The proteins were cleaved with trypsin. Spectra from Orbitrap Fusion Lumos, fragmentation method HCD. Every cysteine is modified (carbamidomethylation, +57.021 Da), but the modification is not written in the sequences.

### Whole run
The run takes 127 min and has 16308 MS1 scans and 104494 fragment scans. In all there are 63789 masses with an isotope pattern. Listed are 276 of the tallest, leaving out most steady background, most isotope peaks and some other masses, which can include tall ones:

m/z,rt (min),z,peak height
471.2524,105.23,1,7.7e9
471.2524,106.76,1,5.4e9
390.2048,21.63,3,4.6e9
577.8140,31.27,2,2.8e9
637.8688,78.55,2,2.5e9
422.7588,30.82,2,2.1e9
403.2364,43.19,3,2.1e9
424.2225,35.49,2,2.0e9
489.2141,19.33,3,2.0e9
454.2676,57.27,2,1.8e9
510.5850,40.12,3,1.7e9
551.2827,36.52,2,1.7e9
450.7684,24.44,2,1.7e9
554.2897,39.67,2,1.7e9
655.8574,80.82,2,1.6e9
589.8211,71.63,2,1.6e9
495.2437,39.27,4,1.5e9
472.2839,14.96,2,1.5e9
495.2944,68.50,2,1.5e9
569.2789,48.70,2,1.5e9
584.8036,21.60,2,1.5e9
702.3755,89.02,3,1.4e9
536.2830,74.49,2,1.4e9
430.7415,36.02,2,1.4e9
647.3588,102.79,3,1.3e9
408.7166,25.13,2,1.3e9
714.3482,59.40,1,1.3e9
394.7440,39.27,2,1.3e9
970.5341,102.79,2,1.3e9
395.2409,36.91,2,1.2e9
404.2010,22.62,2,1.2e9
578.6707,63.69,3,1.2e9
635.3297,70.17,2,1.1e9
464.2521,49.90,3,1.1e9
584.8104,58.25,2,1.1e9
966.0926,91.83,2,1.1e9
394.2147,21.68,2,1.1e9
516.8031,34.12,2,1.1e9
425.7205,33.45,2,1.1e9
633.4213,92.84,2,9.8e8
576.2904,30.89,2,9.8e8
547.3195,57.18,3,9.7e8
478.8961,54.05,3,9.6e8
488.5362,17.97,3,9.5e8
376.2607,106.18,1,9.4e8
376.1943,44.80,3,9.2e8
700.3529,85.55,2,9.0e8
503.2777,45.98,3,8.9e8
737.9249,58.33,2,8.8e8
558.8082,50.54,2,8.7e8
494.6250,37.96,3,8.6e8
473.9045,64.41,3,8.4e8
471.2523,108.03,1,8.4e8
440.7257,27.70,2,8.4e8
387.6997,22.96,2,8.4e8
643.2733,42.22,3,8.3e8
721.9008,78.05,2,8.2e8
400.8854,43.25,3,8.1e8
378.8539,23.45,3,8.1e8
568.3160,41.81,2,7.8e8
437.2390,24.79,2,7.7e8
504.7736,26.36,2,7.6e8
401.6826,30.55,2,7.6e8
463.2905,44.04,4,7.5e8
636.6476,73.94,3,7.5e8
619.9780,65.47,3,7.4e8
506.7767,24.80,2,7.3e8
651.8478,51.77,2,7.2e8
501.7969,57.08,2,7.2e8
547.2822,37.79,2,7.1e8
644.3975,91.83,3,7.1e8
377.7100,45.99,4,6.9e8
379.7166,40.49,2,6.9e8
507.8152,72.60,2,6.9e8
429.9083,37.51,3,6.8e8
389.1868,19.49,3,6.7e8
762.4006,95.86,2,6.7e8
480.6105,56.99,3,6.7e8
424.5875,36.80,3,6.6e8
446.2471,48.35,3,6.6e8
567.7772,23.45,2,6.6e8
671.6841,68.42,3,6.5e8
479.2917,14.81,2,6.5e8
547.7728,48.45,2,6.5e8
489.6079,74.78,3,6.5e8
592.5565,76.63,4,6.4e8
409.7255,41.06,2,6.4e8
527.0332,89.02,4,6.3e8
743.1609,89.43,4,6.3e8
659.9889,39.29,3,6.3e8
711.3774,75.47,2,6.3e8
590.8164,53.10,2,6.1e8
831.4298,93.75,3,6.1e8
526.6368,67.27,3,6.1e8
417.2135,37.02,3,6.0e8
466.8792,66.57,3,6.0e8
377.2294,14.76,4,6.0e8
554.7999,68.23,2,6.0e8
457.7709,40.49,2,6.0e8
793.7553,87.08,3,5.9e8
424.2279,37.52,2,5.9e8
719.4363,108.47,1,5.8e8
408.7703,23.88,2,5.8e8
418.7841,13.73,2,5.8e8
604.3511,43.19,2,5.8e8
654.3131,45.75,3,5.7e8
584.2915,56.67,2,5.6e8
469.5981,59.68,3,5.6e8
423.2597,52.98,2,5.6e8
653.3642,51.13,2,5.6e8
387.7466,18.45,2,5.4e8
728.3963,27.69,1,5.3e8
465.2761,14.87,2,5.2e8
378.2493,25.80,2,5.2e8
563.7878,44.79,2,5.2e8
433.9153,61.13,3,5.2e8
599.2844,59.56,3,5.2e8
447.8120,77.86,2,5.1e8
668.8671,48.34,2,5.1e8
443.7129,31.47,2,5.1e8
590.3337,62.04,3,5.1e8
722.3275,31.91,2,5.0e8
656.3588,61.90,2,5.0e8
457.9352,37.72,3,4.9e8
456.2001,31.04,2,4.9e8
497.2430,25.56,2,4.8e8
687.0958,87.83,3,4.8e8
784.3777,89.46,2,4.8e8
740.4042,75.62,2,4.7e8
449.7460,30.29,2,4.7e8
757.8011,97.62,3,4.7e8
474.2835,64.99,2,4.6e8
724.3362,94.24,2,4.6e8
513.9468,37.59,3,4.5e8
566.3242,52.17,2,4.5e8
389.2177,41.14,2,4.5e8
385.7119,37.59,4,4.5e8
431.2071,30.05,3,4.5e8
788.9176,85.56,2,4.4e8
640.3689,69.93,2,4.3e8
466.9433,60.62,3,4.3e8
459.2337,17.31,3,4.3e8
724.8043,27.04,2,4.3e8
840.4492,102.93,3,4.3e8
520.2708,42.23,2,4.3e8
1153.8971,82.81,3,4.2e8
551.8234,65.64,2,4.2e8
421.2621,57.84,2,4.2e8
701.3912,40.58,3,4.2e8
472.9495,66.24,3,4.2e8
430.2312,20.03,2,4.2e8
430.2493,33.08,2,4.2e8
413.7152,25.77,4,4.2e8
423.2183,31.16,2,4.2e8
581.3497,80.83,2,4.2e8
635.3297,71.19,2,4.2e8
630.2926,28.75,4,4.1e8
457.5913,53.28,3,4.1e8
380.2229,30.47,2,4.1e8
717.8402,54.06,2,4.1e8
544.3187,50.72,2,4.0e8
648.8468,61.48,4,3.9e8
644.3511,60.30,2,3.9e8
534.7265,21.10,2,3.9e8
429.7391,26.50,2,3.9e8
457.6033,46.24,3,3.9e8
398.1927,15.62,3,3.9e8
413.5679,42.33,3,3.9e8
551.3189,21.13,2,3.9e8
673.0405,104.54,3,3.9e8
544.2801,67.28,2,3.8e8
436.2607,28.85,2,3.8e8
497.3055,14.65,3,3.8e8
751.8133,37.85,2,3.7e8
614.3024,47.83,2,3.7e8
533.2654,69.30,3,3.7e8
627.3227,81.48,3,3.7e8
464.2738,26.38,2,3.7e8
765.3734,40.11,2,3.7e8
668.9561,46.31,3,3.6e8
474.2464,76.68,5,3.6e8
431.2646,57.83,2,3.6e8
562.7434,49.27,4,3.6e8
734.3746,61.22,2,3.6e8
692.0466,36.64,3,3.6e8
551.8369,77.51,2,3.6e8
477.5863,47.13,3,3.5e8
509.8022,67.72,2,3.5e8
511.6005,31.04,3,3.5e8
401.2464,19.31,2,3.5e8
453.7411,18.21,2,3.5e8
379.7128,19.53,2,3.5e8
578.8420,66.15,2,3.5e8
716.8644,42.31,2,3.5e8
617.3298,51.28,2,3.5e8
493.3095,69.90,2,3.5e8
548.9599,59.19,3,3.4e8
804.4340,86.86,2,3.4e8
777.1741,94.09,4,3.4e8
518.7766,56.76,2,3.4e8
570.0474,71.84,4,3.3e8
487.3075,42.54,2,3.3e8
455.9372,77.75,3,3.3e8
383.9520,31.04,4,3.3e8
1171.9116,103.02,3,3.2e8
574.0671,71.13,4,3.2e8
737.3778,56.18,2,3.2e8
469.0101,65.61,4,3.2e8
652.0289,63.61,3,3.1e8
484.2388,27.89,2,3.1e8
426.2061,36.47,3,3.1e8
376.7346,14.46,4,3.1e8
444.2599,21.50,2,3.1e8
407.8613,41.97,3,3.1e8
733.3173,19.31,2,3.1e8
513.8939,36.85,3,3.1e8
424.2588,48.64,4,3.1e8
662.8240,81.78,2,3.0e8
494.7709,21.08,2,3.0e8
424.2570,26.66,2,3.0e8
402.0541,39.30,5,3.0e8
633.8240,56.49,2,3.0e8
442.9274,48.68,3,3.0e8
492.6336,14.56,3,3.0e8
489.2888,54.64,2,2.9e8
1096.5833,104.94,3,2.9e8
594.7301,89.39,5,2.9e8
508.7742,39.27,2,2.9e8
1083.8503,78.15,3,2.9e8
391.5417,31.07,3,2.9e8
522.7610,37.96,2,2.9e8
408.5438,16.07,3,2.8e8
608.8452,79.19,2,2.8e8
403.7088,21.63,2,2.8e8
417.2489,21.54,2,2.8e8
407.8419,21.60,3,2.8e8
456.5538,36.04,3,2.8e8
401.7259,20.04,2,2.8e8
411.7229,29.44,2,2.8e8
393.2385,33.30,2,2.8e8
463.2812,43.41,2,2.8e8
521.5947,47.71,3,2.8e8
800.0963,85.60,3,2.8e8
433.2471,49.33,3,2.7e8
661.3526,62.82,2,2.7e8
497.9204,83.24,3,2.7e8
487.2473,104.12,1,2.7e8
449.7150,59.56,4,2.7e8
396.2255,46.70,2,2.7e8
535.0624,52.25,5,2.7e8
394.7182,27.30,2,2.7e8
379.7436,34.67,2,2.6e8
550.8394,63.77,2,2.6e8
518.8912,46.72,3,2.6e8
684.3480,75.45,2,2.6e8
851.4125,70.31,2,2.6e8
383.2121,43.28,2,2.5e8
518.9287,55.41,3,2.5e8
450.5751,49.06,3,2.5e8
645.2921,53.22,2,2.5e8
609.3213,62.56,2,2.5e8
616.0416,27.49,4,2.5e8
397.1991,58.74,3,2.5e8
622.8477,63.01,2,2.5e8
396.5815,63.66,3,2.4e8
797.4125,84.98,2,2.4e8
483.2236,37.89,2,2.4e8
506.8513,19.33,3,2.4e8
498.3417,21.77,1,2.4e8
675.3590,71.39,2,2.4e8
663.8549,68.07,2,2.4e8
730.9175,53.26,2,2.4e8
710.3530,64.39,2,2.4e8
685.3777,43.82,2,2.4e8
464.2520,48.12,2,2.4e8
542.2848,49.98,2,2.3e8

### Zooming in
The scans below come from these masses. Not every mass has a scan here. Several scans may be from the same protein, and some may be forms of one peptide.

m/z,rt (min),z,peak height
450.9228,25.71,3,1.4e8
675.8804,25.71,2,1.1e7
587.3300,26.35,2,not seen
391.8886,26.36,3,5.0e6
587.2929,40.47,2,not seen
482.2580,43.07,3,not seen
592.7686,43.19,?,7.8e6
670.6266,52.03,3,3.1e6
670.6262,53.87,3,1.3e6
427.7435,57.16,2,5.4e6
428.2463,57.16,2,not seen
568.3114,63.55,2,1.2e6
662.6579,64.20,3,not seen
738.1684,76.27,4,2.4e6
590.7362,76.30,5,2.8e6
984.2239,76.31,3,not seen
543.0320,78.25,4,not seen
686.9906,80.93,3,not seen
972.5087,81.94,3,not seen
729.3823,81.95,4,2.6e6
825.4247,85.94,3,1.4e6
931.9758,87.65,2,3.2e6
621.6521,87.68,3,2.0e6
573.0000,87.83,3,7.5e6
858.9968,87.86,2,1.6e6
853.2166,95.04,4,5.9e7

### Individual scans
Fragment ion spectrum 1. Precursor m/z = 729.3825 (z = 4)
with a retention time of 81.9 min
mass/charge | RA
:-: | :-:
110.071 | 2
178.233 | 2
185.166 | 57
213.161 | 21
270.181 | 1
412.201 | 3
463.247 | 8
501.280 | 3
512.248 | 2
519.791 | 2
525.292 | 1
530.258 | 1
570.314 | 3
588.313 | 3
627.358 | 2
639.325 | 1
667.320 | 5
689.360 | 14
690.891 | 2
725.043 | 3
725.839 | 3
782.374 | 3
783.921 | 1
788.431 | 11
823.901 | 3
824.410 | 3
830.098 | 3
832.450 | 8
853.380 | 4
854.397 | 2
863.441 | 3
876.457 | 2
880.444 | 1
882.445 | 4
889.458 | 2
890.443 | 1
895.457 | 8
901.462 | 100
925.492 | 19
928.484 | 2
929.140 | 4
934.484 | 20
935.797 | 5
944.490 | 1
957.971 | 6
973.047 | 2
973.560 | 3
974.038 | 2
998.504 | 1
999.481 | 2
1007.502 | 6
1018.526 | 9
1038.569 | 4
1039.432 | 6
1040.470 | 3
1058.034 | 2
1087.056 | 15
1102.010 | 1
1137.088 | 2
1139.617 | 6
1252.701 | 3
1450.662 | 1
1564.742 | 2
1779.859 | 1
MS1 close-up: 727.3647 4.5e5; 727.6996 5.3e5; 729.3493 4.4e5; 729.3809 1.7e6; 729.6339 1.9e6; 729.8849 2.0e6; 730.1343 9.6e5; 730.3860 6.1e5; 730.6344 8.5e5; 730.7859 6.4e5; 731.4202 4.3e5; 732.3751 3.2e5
Best match: IVGGTQSVHGEWPWQITLHVTSPTQR
Estimated confidence: 0.99
Next best: none close
Annotation: H immonium 110.071; a2 185.166; b2 213.161; b3 270.181; PWQ internal 412.201; y8^2 463.247; y4 501.280; y9^2 519.791; y10^2 570.314; y5 588.313; y6 689.360; y12^2 690.891; y18^3 725.043; y13^2 783.921; y7 788.431; y14^2 832.450; y22^3 863.441; y23^3 882.445; y24^3 901.462; y8 925.492; y25^3 934.484; y17^2 1018.526; y9 1038.569; y18^2 1087.056; y10 1139.617; y11 1252.701

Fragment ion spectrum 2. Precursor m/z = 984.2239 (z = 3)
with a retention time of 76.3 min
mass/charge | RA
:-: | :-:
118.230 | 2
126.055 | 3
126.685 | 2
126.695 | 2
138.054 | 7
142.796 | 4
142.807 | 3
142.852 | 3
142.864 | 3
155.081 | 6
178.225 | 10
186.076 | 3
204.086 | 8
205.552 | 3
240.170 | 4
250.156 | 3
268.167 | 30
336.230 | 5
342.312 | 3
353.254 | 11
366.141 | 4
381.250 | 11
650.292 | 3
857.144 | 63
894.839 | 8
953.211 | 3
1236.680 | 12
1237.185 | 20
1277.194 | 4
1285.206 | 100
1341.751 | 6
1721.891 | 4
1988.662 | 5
Best match: GPILPPESFVVLHRPTQHQILTNLSR picked at isotope +1
Estimated confidence: 0.60
Next best: none close
Annotation: b2 155.081; a3 240.170; b3-H2O 250.156; b3 268.167; a4 353.254; b4 381.250; y23^3 894.839; y21^2 1236.680; y21^2 13C 1237.185; y22^2 1285.206; y23^2 1341.751

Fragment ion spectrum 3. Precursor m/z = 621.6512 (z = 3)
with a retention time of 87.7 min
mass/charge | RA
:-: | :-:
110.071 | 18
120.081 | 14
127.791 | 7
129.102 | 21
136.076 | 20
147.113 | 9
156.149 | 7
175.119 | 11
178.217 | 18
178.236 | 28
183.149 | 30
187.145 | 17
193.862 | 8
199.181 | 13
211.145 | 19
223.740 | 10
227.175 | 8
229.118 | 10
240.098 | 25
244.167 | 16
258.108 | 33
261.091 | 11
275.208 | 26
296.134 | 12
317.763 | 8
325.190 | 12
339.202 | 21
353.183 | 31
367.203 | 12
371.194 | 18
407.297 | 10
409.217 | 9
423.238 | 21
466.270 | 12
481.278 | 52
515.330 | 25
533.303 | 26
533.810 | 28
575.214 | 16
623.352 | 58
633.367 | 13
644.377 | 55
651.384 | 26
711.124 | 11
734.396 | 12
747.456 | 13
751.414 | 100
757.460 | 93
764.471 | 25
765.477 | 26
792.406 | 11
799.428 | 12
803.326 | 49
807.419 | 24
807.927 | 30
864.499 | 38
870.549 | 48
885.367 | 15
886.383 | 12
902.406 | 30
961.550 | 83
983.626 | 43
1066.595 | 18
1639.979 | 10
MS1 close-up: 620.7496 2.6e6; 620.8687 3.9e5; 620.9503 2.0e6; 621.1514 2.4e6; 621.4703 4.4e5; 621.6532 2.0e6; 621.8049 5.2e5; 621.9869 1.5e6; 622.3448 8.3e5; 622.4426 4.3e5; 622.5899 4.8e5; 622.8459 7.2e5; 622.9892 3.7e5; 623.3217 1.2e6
Best match: MENAELDVPIQSIFTR
Estimated confidence: 0.99
Next best: none close
Annotation: F immonium 120.081; y1 175.119; b2 261.091; PIQ internal 339.202; y6-H2O^2 367.203; y3 423.238; y8^2 481.278; b5 575.214; y5 623.352; y6-NH3 734.396; y6 751.414; b7 803.326; y7 864.499; b8-NH3 885.367; b8 902.406; y8 961.550

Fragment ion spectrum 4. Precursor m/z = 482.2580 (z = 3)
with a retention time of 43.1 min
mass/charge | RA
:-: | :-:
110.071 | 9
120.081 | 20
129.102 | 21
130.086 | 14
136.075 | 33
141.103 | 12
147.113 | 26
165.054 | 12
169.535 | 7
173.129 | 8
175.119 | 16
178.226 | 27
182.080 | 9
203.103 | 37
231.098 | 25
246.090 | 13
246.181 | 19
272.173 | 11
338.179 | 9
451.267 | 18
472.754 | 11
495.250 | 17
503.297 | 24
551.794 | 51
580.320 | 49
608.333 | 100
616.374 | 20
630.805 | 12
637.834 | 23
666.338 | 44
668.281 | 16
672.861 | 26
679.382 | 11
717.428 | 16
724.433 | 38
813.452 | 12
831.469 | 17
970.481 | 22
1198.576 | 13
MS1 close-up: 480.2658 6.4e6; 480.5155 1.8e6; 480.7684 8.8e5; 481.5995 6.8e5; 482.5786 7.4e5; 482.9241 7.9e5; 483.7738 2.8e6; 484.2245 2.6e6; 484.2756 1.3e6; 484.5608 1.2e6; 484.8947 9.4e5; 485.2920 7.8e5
Best match: IGDGGPSHPPILER
Estimated confidence: 0.90
Next best: none close
Annotation: H immonium 110.071; y1 175.119; y10^2 551.794; y11^2 580.320; y12^2 637.834; y13^2 666.338; y6 724.433

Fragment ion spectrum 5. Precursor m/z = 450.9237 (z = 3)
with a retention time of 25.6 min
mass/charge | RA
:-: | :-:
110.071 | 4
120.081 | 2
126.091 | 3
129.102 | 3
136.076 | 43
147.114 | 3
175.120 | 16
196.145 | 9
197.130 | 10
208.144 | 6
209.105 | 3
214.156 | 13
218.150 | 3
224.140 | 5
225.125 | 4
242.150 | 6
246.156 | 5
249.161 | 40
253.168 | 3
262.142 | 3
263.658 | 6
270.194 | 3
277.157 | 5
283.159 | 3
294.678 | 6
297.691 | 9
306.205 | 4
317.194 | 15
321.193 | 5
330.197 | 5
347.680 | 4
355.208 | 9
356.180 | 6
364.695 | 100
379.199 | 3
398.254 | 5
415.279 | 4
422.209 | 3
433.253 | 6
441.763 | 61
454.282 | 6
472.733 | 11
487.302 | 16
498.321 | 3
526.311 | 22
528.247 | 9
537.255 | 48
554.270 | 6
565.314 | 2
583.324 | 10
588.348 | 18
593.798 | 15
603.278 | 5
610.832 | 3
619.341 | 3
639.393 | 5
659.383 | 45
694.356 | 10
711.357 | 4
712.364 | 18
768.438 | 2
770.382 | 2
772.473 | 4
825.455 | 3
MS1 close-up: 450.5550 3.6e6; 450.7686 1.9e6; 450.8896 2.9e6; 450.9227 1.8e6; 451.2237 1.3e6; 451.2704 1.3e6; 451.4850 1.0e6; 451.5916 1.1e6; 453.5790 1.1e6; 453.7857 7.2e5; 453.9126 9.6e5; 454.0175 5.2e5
Best match: IRQQLEEVHAK
Estimated confidence: 0.99
Next best: none close
Annotation: H immonium 110.071; y1-H2O 129.102; y1 147.114; y2 218.150; b2-NH3 253.168; b4^2 263.658; b2 270.194; y5-H2O^2 283.159; y6-H2O^2 347.680; y3 355.208; b3 398.254; y4 454.282; b4 526.311; y5-H2O 565.314; y5 583.324; y10-NH3^2 610.832; y10^2 619.341; b5 639.393; y6-H2O 694.356; y6 712.364; b6 768.438; y7 825.455

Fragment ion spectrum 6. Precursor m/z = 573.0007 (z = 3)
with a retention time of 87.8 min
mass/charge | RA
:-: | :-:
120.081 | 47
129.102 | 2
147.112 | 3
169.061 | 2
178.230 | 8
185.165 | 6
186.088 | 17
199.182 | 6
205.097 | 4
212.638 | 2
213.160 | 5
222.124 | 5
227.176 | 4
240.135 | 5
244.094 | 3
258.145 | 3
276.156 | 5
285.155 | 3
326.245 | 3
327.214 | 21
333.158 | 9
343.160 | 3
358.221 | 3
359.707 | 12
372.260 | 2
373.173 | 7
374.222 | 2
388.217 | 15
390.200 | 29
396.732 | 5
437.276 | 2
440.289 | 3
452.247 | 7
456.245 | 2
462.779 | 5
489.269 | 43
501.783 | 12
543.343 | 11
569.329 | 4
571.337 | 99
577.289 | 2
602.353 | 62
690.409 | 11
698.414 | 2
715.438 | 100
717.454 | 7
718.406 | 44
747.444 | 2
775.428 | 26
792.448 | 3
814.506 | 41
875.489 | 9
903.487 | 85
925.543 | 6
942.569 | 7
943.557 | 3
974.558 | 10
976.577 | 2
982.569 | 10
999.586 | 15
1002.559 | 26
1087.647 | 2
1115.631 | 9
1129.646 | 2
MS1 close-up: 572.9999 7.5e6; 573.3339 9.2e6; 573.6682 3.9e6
Best match: RGLPFFGQVLLVNEK
Estimated confidence: 0.99
Next best: none close
Annotation: F immonium 120.081; y1-H2O 129.102; y1 147.112; VL-CO internal 185.165; GQ internal 186.088; LL-CO internal 199.182; FG internal 205.097; b4^2 212.638; VL internal 213.160; LL internal 227.176; NE internal 244.094; y2-H2O 258.145; y2 276.156; GQV internal 285.155; VLL internal 326.245; b3 327.214; FGQ internal 333.158; VNE internal 343.160; y6^2 358.221; b6^2 359.707; y3-NH3 373.173; b7^2 388.217; y3 390.200; LLVN internal 440.289; b8^2 452.247; LVNE internal 456.245; y8-H2O^2 462.779; y4 489.269; b9^2 501.783; a5 543.343; b5 571.337; y5 602.353; a6 690.409; y6-NH3 698.414; y6 715.438; b6 718.406; b7 775.428; y7 814.506; a8 875.489; b8 903.487; y8-NH3 925.543; y8 942.569; a9 974.558; y9-NH3 982.569; y9 999.586; b9 1002.559; a10 1087.647; b10 1115.631

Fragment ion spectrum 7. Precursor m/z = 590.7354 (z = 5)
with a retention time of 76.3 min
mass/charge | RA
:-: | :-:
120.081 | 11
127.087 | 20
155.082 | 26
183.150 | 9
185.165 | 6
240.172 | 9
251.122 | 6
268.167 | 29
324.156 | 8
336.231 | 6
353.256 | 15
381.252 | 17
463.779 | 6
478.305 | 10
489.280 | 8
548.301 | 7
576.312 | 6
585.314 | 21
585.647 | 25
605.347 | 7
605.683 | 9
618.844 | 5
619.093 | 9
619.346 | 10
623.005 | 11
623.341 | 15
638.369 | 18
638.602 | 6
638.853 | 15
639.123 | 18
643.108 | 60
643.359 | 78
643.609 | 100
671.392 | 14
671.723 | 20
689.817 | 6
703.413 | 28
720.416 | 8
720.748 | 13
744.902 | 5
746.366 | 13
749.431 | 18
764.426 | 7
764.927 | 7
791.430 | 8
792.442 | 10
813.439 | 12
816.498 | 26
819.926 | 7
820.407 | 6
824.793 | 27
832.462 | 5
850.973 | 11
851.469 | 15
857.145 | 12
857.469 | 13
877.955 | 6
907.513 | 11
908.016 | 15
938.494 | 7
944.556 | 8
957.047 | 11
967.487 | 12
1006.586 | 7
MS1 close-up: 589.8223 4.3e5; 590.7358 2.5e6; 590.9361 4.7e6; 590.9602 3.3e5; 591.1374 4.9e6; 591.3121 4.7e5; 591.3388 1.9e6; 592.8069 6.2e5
Best match: GPILPPESFVVLHRPTQHQILTNLSR
Estimated confidence: 0.99
Next best: none close
Annotation: F immonium 120.081; a2 127.087; b2 155.082; a3 240.172; b3 268.167; PPE internal 324.156; a4 353.256; b4 381.252; y8-H2O^2 463.779; b5 478.305; y4 489.280; y10^2 605.347; y16^3 638.369; y17^3 671.392; y17^3 13C 671.723; y6 703.413; y18^3 720.416; y18^3 13C 720.748; y19^3 749.431; b8 791.430; y20^3 792.442; y7 816.498; y21^3 824.793; y14^2 850.973; y14^2 13C 851.469; y22^3 857.145; y15^2 907.513; y15^2 13C 908.016; b9 938.494; y8 944.556; y16^2 957.047; y17^2 1006.586

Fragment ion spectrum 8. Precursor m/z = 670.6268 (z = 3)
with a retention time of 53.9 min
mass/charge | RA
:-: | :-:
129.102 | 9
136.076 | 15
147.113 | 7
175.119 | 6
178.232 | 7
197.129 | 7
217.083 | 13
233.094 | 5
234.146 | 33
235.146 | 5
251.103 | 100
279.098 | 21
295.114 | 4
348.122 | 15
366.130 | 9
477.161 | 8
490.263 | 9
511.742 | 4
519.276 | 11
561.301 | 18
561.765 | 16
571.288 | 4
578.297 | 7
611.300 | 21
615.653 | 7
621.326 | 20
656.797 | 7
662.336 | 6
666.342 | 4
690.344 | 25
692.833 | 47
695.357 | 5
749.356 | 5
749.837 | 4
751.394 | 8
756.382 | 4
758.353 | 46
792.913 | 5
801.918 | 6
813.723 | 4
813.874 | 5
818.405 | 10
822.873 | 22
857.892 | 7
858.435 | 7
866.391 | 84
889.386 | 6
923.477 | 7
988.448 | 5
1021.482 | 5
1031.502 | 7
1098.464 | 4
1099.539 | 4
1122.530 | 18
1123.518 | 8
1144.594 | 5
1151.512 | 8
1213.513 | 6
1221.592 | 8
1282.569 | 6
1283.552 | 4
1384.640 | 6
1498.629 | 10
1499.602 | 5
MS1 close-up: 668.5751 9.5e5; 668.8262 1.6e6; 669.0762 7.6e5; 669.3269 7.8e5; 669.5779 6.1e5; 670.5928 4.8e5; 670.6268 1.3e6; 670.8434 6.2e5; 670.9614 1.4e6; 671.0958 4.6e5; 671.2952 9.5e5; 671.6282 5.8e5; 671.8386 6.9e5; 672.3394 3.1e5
Best match: DYSEMYVTCARDGLDSK
Estimated confidence: 0.99
Next best: none close
Annotation: y1-H2O 129.102; Y immonium 136.076; y1 147.113; SE internal 217.083; y2 234.146; a2 251.103; b2 279.098; MY internal 295.114; b3-H2O 348.122; b3 366.130; b4-H2O 477.161; y5 519.276; y10^2 561.765; y11^2 611.300; y12^2 692.833; y13-NH3^2 749.837; y13^2 758.353; y14-H2O^2 813.874; y14^2 822.873; y15^2 866.391; y9 1021.482; y10 1122.530; y11 1221.592

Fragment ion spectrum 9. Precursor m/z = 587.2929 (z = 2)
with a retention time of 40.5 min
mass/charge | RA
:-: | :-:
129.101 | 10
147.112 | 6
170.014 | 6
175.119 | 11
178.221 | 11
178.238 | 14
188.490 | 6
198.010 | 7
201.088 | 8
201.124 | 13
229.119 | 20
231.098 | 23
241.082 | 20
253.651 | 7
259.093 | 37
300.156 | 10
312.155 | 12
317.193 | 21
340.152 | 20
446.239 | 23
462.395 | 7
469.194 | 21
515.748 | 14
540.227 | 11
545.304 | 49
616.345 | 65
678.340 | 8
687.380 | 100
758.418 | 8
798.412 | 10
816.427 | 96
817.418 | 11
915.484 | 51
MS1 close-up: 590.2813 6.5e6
Best match: EEVEAAVEAAR
Estimated confidence: 0.99
Next best: none close
Annotation: y1 175.119; EA internal 201.088; EV-CO internal 201.124; EV internal 229.119; a2 231.098; b2-H2O 241.082; b2 259.093; y6-NH3^2 300.156; y3 317.193; b3-H2O 340.152; y4 446.239; b4-H2O 469.194; b5-H2O 540.227; y5 545.304; y6 616.345; y7 687.380; y8-H2O 798.412; y8 816.427; y9 915.484

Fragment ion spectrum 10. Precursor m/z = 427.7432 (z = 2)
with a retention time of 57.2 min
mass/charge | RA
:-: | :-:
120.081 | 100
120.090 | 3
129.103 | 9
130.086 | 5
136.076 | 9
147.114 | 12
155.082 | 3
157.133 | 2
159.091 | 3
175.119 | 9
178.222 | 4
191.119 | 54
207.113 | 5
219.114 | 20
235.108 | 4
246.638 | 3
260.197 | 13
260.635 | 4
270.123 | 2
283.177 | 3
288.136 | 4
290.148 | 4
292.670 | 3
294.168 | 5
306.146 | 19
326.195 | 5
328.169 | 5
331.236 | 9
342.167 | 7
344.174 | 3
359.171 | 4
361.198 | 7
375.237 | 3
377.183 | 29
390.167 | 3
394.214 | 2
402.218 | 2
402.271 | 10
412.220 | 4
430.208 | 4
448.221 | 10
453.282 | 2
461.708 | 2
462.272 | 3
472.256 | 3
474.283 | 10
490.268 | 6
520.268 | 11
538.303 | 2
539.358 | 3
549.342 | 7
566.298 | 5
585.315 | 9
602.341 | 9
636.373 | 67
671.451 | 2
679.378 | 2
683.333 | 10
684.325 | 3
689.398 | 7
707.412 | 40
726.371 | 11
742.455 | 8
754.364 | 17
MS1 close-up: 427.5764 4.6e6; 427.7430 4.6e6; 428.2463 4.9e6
Best match: FASFAAIK
Estimated confidence: 0.99
Next best: none close
Annotation: F immonium 120.081; y1-H2O 129.103; y1-NH3 130.086; y1 147.114; a2 191.119; SF-CO internal 207.113; b2 219.114; SF internal 235.108; y2 260.197; b3-H2O 288.136; FAA internal 290.148; b3 306.146; y3 331.236; ASFA internal 377.183; y4 402.271; y5 549.342; y6 636.373; y7-H2O 689.398; y7 707.412

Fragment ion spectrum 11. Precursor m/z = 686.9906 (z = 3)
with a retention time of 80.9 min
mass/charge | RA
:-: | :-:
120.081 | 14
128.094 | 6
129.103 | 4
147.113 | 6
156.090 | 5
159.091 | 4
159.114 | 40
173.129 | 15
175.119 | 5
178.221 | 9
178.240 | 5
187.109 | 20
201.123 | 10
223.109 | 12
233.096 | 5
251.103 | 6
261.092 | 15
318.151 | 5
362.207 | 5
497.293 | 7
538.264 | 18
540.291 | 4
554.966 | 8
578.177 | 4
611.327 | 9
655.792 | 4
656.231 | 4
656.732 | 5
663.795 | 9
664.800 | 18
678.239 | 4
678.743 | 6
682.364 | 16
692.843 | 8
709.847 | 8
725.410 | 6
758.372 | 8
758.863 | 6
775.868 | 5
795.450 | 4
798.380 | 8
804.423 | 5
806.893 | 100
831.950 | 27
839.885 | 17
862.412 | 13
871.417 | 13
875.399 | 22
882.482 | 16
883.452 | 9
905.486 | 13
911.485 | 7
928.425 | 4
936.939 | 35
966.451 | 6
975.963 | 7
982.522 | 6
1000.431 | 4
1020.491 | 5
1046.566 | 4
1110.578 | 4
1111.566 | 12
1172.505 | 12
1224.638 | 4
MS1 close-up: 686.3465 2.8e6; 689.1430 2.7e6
Best match: SVMEPMCLEAWLDGHRK
Estimated confidence: 0.99
Next best: none close
Annotation: y1-H2O 129.103; y1 147.113; W immonium 159.091; a2 159.114; b2 187.109; ME-CO internal 233.096; ME internal 261.092; b3 318.151; y4 497.293; y11^2 692.843; y6 725.410; y12^2 758.372; y13-NH3^2 798.380; y13^2 806.893; y14-H2O^2 862.412; y14^2 871.417; y7 911.485; y15-NH3^2 928.425; y15^2 936.939; y8 982.522; y9 1111.566; y10 1224.638

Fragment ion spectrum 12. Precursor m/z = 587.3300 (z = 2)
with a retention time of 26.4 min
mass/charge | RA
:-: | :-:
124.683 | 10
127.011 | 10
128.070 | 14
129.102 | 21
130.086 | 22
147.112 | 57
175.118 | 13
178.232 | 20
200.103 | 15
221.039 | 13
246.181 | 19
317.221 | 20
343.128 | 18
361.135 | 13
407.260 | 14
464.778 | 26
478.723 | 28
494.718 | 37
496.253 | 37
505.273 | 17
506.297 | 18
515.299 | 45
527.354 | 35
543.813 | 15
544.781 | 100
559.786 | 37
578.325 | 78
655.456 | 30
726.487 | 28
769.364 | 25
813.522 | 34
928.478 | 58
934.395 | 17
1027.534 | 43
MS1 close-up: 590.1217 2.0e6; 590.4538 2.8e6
Best match: SGTDSAKPLAVK
Estimated confidence: 0.99
Next best: none close
Annotation: y1-H2O 129.102; y1-NH3 130.086; y1 147.112; y2 246.181; y3 317.221; b4-H2O 343.128; b4 361.135; y8^2 407.260; y9^2 464.778; b11-H2O^2 505.273; y10-H2O^2 506.297; y10^2 515.299; y5 527.354; y11^2 543.813; parent-H2O^2 578.325; y6 655.456; y7 726.487; y8 813.522; b10 928.478; b11 1027.534

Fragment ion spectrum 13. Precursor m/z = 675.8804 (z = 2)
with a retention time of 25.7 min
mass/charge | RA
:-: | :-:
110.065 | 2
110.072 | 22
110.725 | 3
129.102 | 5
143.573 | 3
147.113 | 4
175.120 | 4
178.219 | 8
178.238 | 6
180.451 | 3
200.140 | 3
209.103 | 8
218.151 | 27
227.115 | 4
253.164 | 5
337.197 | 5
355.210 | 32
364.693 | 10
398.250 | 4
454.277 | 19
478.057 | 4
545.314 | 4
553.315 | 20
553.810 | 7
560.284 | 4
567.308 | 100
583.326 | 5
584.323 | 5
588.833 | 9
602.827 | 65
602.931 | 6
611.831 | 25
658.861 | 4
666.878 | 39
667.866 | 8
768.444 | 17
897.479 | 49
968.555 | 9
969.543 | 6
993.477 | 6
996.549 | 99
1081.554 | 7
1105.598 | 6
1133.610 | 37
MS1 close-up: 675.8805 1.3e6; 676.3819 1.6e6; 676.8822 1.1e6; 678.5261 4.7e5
Same neutral mass as scan 5, in a different charge state and at about the same time. Recurring here: scan 5's b3, b6, y1, y2, y3, y4 and y5.
Best match: IRQQLEEVHAK
Estimated confidence: 0.99
Next best: none close
Annotation: H immonium 110.072; y1-H2O 129.102; y1 147.113; y2-H2O 200.140; HA internal 209.103; y2 218.151; b2-NH3 253.164; y3-H2O 337.197; y3 355.210; b3 398.250; y4 454.277; b9^2 567.308; y5 583.326; b10^2 602.827; parent-H2O^2 666.878; b6 768.444; b7 897.479; a8 968.555; b8 996.549; y9 1081.554; b9 1133.610

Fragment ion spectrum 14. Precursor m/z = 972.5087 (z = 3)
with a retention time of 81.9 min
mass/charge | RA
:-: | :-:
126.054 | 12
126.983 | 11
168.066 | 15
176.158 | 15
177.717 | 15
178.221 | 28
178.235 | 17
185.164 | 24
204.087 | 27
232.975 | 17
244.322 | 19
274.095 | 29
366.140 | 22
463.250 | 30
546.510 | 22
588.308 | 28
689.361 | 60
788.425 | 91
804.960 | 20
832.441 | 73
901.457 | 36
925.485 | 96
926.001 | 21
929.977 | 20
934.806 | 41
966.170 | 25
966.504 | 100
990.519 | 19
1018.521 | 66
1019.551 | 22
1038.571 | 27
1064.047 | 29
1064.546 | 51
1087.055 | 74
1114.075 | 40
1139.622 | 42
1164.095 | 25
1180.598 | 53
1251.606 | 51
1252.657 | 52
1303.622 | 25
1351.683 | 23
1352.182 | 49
Best match: IVGGTQSVHGEWPWQITLHVTSPTQR picked at isotope +1
Estimated confidence: 0.90
Next best: none close
Annotation: a2 185.164; y8^2 463.250; y5 588.308; y6 689.361; y7 788.425; y14^2 832.441; y24^3 901.457; y8 925.485; b17-H2O^2 929.977; parent-H2O^3 966.170; parent-NH3^3 966.504; y17^2 1018.521; y9 1038.571; b19^2 1064.047; b19^2 13C 1064.546; y18^2 1087.055; y10 1139.622; b21^2 1164.095; b12 1251.606; y24^2 1351.683; y24^2 13C 1352.182

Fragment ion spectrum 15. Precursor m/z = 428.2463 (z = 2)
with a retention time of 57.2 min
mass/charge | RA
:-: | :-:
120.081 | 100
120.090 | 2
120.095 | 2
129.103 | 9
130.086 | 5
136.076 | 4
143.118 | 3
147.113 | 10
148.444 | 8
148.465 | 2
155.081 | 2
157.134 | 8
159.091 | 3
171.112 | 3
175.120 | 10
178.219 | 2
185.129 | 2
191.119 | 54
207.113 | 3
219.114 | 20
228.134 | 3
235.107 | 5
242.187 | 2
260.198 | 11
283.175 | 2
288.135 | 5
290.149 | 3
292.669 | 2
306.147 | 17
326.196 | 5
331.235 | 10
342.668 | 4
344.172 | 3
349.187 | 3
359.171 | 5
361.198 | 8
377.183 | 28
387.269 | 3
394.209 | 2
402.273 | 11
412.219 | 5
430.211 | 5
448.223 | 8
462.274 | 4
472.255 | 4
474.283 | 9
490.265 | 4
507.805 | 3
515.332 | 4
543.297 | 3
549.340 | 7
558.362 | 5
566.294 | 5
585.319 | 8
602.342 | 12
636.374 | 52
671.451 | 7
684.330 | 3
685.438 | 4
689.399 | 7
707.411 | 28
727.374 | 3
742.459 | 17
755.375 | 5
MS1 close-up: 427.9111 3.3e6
Best match: FASFAAIK picked at isotope +1
Estimated confidence: 0.99
Next best: none close
Annotation: F immonium 120.081; y1-H2O 129.103; y1-NH3 130.086; y1 147.113; AI-CO internal 157.134; AI internal 185.129; a2 191.119; SF-CO internal 207.113; b2 219.114; SF internal 235.107; y2-H2O 242.187; y2 260.198; b3-H2O 288.135; FAA internal 290.149; b3 306.147; y3 331.235; ASFA internal 377.183; y4 402.273; y5 549.340; y6 636.374; y7-H2O 689.399; y7 707.411

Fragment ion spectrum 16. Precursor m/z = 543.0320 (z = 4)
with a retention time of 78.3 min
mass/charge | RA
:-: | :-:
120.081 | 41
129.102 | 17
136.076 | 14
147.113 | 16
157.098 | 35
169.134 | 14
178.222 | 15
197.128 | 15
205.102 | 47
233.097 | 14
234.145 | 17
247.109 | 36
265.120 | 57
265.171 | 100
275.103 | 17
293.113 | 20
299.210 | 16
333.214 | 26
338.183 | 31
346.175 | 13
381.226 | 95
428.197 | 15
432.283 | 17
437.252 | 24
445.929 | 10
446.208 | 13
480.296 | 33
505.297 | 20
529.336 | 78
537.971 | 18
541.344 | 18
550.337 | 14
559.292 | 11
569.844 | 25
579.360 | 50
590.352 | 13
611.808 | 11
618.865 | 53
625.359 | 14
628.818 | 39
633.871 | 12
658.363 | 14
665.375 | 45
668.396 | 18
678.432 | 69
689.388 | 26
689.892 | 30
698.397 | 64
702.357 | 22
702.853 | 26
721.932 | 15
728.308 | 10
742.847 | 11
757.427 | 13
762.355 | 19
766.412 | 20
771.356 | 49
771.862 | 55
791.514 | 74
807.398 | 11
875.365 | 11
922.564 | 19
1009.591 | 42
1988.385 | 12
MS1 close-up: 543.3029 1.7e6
Best match: SLHVLDTFDGHFDGVPVVSK
Estimated confidence: 0.99
Next best: none close
Annotation: F immonium 120.081; y1-H2O 129.102; y1 147.113; y2 234.145; y5^2 265.171; y3 333.214; b3 338.183; y4 432.283; b4 437.252; y5 529.336; b5 550.337; y12^2 628.818; y7-NH3 668.396; y13^2 702.357; y13^2 13C 702.853; b13^2 742.847; b14-H2O^2 762.355; b7 766.412; b14^2 771.356; b14^2 13C 771.862

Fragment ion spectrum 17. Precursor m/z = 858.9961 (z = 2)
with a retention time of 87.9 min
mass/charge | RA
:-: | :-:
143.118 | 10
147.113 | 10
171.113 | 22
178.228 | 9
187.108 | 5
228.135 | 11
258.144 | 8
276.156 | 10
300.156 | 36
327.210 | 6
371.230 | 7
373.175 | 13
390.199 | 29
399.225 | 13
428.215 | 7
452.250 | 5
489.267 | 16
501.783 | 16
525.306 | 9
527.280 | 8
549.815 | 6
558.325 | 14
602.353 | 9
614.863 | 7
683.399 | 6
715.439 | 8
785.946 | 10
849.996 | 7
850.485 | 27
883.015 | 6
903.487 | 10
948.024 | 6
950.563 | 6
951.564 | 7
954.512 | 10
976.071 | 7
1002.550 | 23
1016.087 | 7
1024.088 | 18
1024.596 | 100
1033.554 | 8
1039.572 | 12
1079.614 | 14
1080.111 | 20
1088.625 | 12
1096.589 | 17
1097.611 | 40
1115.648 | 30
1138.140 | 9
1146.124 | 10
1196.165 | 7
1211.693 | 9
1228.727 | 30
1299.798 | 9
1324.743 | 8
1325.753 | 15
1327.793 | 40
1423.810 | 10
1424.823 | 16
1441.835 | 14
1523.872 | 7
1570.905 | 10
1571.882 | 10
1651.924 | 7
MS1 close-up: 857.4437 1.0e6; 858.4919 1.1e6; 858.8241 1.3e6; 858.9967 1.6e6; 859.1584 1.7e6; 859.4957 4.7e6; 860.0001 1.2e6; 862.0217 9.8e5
Same neutral mass as scan 6, in a different charge state and at about the same time. The peaks in common include scan 6's b9^2, b10, y1, y2, y3, y4, y5 and y6.
Best match: RGLPFFGQVLLVNEK
Estimated confidence: 0.99
Next best: none close
Annotation: GL-CO internal 143.118; y1 147.113; GL internal 171.113; QV internal 228.135; y2-H2O 258.144; y2 276.156; b3 327.210; y3-NH3 373.175; y3 390.199; b8^2 452.250; y4 489.267; b9^2 501.783; b10-NH3^2 549.815; b10^2 558.325; y5 602.353; b11^2 614.863; y6 715.439; b14^2 785.946; parent-H2O^2 849.996; parent-NH3^2 850.485; b8 903.487; b9 1002.550; b10-H2O 1097.611; b10 1115.648; b11-NH3 1211.693; b11 1228.727; a12 1299.798; b12 1327.793; b13-H2O 1423.810; b13-NH3 1424.823; b13 1441.835; b14 1570.905

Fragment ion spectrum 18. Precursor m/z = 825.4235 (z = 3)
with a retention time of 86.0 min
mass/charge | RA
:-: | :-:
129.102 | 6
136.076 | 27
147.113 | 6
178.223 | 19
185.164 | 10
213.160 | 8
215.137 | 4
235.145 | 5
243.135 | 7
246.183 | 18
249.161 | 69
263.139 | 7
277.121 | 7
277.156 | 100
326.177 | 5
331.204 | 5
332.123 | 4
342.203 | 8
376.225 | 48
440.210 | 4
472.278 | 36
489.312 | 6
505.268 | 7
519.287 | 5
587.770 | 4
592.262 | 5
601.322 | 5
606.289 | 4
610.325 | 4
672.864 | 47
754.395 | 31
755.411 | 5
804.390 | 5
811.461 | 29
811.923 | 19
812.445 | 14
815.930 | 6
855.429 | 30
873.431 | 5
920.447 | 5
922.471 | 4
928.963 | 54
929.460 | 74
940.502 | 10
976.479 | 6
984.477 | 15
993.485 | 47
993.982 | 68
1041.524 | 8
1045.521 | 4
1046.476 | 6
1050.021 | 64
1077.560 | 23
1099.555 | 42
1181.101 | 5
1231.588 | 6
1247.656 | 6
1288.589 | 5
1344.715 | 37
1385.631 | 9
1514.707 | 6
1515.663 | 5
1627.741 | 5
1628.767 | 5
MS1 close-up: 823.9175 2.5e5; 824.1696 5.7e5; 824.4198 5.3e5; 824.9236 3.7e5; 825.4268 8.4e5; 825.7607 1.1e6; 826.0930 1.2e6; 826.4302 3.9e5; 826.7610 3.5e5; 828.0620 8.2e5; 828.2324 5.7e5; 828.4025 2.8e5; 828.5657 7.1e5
Best match: LYVLEFSDYPGIHEPLEPEVK
Estimated confidence: 0.99
Next best: none close
Annotation: y1-H2O 129.102; Y immonium 136.076; y1 147.113; VL-CO internal 185.164; VL internal 213.160; YV-CO internal 235.145; LE internal 243.135; y2 246.183; a2 249.161; YV internal 263.139; EF internal 277.121; b2 277.156; VLE internal 342.203; b3 376.225; y4 472.278; b4 489.312; YVLE internal 505.268; y5 601.322; y12^2 672.864; y13^2 754.395; y7 811.461; y15^2 855.429; y16-NH3^2 920.447; y16^2 928.963; y16^2 13C 929.460; y8 940.502; y17-H2O^2 984.477; y17^2 993.485; y17^2 13C 993.982; b18-H2O^2 1041.524; y18^2 1050.021; y9 1077.560; y19^2 1099.555; y20^2 1181.101; y11 1247.656; y12 1344.715

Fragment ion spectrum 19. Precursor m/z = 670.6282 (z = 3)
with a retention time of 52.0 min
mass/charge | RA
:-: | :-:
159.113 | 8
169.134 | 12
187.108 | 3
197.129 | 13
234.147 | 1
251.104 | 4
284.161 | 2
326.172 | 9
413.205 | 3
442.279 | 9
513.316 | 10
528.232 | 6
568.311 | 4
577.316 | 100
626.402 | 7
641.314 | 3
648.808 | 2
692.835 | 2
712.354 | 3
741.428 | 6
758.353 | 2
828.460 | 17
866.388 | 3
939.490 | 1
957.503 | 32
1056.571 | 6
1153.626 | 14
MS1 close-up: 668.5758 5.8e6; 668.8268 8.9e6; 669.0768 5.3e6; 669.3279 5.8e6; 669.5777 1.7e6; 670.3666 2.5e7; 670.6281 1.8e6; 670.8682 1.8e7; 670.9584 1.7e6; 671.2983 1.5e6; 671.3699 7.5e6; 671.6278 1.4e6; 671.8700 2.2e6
The same precursor as scan 8, but 2 min earlier. Recurring here: scan 8's y2, y12^2, y13^2 and y15^2.
Best match: DYSEMYVTCARDGLDSK
Estimated confidence: 0.90
Next best: none close
Annotation: y2 234.147; a2 251.104; y12^2 692.835; y13^2 758.353; y15^2 866.388

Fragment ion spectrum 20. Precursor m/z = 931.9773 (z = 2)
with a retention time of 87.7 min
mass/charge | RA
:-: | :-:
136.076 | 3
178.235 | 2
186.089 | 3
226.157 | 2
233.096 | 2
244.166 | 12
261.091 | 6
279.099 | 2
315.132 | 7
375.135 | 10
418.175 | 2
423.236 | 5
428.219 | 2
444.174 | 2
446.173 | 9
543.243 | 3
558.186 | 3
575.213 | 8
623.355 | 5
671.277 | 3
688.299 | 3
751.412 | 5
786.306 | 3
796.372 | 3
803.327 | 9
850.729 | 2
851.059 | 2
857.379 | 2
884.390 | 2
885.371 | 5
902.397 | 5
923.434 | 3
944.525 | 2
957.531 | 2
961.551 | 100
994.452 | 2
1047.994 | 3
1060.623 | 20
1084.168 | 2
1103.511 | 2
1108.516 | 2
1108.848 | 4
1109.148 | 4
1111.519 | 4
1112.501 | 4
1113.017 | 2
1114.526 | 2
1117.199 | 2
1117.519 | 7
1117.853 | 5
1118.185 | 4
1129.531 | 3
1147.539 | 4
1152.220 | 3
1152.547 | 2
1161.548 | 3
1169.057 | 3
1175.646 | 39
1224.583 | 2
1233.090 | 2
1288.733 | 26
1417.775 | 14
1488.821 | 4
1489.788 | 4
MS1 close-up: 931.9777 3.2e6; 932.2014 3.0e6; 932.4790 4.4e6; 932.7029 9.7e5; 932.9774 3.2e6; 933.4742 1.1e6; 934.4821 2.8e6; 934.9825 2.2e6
The same neutral mass as scan 3, at another charge and at about the same time. Shared peaks include that scan's b2, b5, b7, b8, y3, y5, y6 and y8.
Best match: MENAELDVPIQSIFTR
Estimated confidence: 0.99
Next best: none close
Annotation: NA internal 186.089; a2 233.096; b2 261.091; ENA internal 315.132; b3 375.135; a4 418.175; y3 423.236; NAEL internal 428.219; ENAE internal 444.174; b4 446.173; b5-NH3 558.186; b5 575.213; y5 623.355; b6-NH3 671.277; b6 688.299; y6 751.412; b7-NH3 786.306; b7 803.327; b8-H2O 884.390; b8-NH3 885.371; b8 902.397; y8-NH3 944.525; y8 961.551; y9 1060.623; y10 1175.646; y11 1288.733; y12 1417.775; y13 1488.821

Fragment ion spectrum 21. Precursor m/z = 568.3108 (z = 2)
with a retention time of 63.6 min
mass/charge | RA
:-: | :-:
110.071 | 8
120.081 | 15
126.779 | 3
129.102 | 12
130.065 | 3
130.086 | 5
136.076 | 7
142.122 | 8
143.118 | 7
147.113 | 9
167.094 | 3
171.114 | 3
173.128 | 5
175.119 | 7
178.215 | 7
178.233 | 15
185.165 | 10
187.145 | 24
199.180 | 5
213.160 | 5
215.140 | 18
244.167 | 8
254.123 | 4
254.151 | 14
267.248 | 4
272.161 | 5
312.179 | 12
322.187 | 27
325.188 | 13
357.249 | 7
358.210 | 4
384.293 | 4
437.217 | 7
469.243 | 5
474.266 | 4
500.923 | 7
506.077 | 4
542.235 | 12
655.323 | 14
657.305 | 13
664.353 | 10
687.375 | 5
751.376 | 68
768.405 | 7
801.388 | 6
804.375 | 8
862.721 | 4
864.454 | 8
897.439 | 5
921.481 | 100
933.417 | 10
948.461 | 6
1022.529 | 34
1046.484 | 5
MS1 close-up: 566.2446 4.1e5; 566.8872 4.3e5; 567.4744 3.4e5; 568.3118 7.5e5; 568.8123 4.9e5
Best match: ITGISNIDFR
Estimated confidence: 0.99
Next best: none close
Annotation: F immonium 120.081; GI-CO internal 143.118; GI internal 171.114; y1 175.119; a2 187.145; b2 215.140; a3 244.167; b3-H2O 254.151; b3 272.161; y2 322.187; y3 437.217; y5 664.353; y6 751.376; y7 864.454; y8 921.481; y9 1022.529

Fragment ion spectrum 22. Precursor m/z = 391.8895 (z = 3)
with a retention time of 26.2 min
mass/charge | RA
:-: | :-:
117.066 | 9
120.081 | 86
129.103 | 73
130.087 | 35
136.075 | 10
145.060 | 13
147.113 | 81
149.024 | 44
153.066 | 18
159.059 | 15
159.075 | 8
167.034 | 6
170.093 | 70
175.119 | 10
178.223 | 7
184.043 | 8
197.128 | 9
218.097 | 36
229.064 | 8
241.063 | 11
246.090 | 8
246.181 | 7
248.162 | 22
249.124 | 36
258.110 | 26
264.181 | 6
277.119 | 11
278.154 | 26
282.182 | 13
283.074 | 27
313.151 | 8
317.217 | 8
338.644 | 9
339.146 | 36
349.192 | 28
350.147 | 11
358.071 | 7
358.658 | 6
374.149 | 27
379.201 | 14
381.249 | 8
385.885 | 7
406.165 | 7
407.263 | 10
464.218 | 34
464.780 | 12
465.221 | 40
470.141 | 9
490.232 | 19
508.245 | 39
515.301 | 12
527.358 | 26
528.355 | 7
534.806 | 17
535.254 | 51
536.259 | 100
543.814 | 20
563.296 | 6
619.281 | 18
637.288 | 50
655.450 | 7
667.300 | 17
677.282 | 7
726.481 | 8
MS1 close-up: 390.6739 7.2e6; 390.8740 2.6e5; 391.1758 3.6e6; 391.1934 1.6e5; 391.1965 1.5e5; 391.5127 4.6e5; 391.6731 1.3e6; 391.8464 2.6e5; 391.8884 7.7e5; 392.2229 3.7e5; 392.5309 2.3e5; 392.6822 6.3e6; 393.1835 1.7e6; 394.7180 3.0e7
The same neutral mass as scan 12, at another charge and at about the same time. Recurring here: that scan's y3, y5, y6, y7, y8^2, y9^2, y10^2 and y11^2.
Best match: SGTDSAKPLAVK
Estimated confidence: 0.99
Next best: none close
Annotation: a2 117.066; y1-H2O 129.103; y1-NH3 130.087; b2 145.060; y1 147.113; y2 246.181; y5^2 264.181; y3 317.217; parent-H2O^3 385.885; y8^2 407.263; y9^2 464.780; y10^2 515.301; y5 527.358; y11-H2O^2 534.806; y11^2 543.814; y6 655.450; y7 726.481

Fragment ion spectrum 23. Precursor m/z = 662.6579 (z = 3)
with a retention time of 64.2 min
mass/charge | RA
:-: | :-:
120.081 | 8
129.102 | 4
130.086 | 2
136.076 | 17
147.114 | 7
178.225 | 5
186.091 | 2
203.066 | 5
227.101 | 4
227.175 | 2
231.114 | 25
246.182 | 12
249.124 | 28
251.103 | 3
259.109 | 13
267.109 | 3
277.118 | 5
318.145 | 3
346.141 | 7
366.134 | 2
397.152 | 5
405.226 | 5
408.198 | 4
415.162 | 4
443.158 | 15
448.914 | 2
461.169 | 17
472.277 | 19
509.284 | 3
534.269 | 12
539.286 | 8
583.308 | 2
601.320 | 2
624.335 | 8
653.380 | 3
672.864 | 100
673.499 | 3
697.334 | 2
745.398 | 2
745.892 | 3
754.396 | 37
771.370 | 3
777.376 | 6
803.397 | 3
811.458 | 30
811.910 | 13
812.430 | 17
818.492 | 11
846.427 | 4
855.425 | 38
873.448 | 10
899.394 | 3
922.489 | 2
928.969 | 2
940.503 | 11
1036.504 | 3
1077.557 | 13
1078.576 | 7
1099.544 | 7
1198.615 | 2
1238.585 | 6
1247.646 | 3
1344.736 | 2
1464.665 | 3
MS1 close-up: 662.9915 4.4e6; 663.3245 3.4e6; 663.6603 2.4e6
Against scan 18, this peptide measures about 488.30 Da lighter. The peaks in common include scan 18's y7, y8, y9, y12, y12^2, y13^2, y15^2 and y16^2.
Best match: EFSDYPGIHEPLEPEVK
Estimated confidence: 0.99
Next best: none close
Annotation: F immonium 120.081; y1-H2O 129.102; y1-NH3 130.086; Y immonium 136.076; y1 147.114; SD internal 203.066; EP internal 227.101; y2 246.182; a2 249.124; b2-H2O 259.109; HE internal 267.109; b2 277.118; YPG internal 318.145; b3-H2O 346.141; SDY internal 366.134; PGIH internal 405.226; b4-H2O 461.169; y4 472.277; PGIHE internal 534.269; y9^2 539.286; y5-H2O 583.308; y5 601.320; y11^2 624.335; y12^2 672.864; y13-H2O^2 745.398; y13-NH3^2 745.892; y13^2 754.396; y14-NH3^2 803.397; y7 811.458; y14^2 811.910; y15-H2O^2 846.427; y15^2 855.425; y8-H2O 922.489; y16^2 928.969; y8 940.503; y9 1077.557; y12 1344.736

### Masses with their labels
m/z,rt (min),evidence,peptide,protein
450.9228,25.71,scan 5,IRQQLEEVHAK,-
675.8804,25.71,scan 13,IRQQLEEVHAK,-
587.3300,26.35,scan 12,SGTDSAKPLAVK,-
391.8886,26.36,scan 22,SGTDSAKPLAVK,-
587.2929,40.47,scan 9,EEVEAAVEAAR,-
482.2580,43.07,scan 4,IGDGGPSHPPILER,-
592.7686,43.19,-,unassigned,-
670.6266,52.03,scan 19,DYSEMYVTCARDGLDSK,-
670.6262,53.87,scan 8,DYSEMYVTCARDGLDSK,-
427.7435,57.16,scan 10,FASFAAIK,-
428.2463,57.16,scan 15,FASFAAIK picked at isotope +1,-
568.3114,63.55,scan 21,ITGISNIDFR,-
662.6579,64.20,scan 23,EFSDYPGIHEPLEPEVK,Cpn1
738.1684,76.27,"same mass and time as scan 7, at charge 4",GPILPPESFVVLHRPTQHQILTNLSR,-
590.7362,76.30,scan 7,GPILPPESFVVLHRPTQHQILTNLSR,-
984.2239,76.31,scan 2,GPILPPESFVVLHRPTQHQILTNLSR picked at isotope +1 (uncertain),-
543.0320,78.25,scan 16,SLHVLDTFDGHFDGVPVVSK,-
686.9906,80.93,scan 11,SVMEPMCLEAWLDGHRK,-
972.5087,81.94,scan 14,IVGGTQSVHGEWPWQITLHVTSPTQR picked at isotope +1,-
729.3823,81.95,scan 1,IVGGTQSVHGEWPWQITLHVTSPTQR,-
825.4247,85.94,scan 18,LYVLEFSDYPGIHEPLEPEVK,Cpn1
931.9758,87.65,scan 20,MENAELDVPIQSIFTR,-
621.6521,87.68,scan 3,MENAELDVPIQSIFTR,-
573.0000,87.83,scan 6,RGLPFFGQVLLVNEK,-
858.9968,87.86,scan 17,RGLPFFGQVLLVNEK,-
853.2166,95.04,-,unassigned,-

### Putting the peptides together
- Scans 18 and 23: 2 peptides of Carboxypeptidase N catalytic chain (Cpn1, Q9JJN5). These scans cover residues 60-80 of its 457 residues.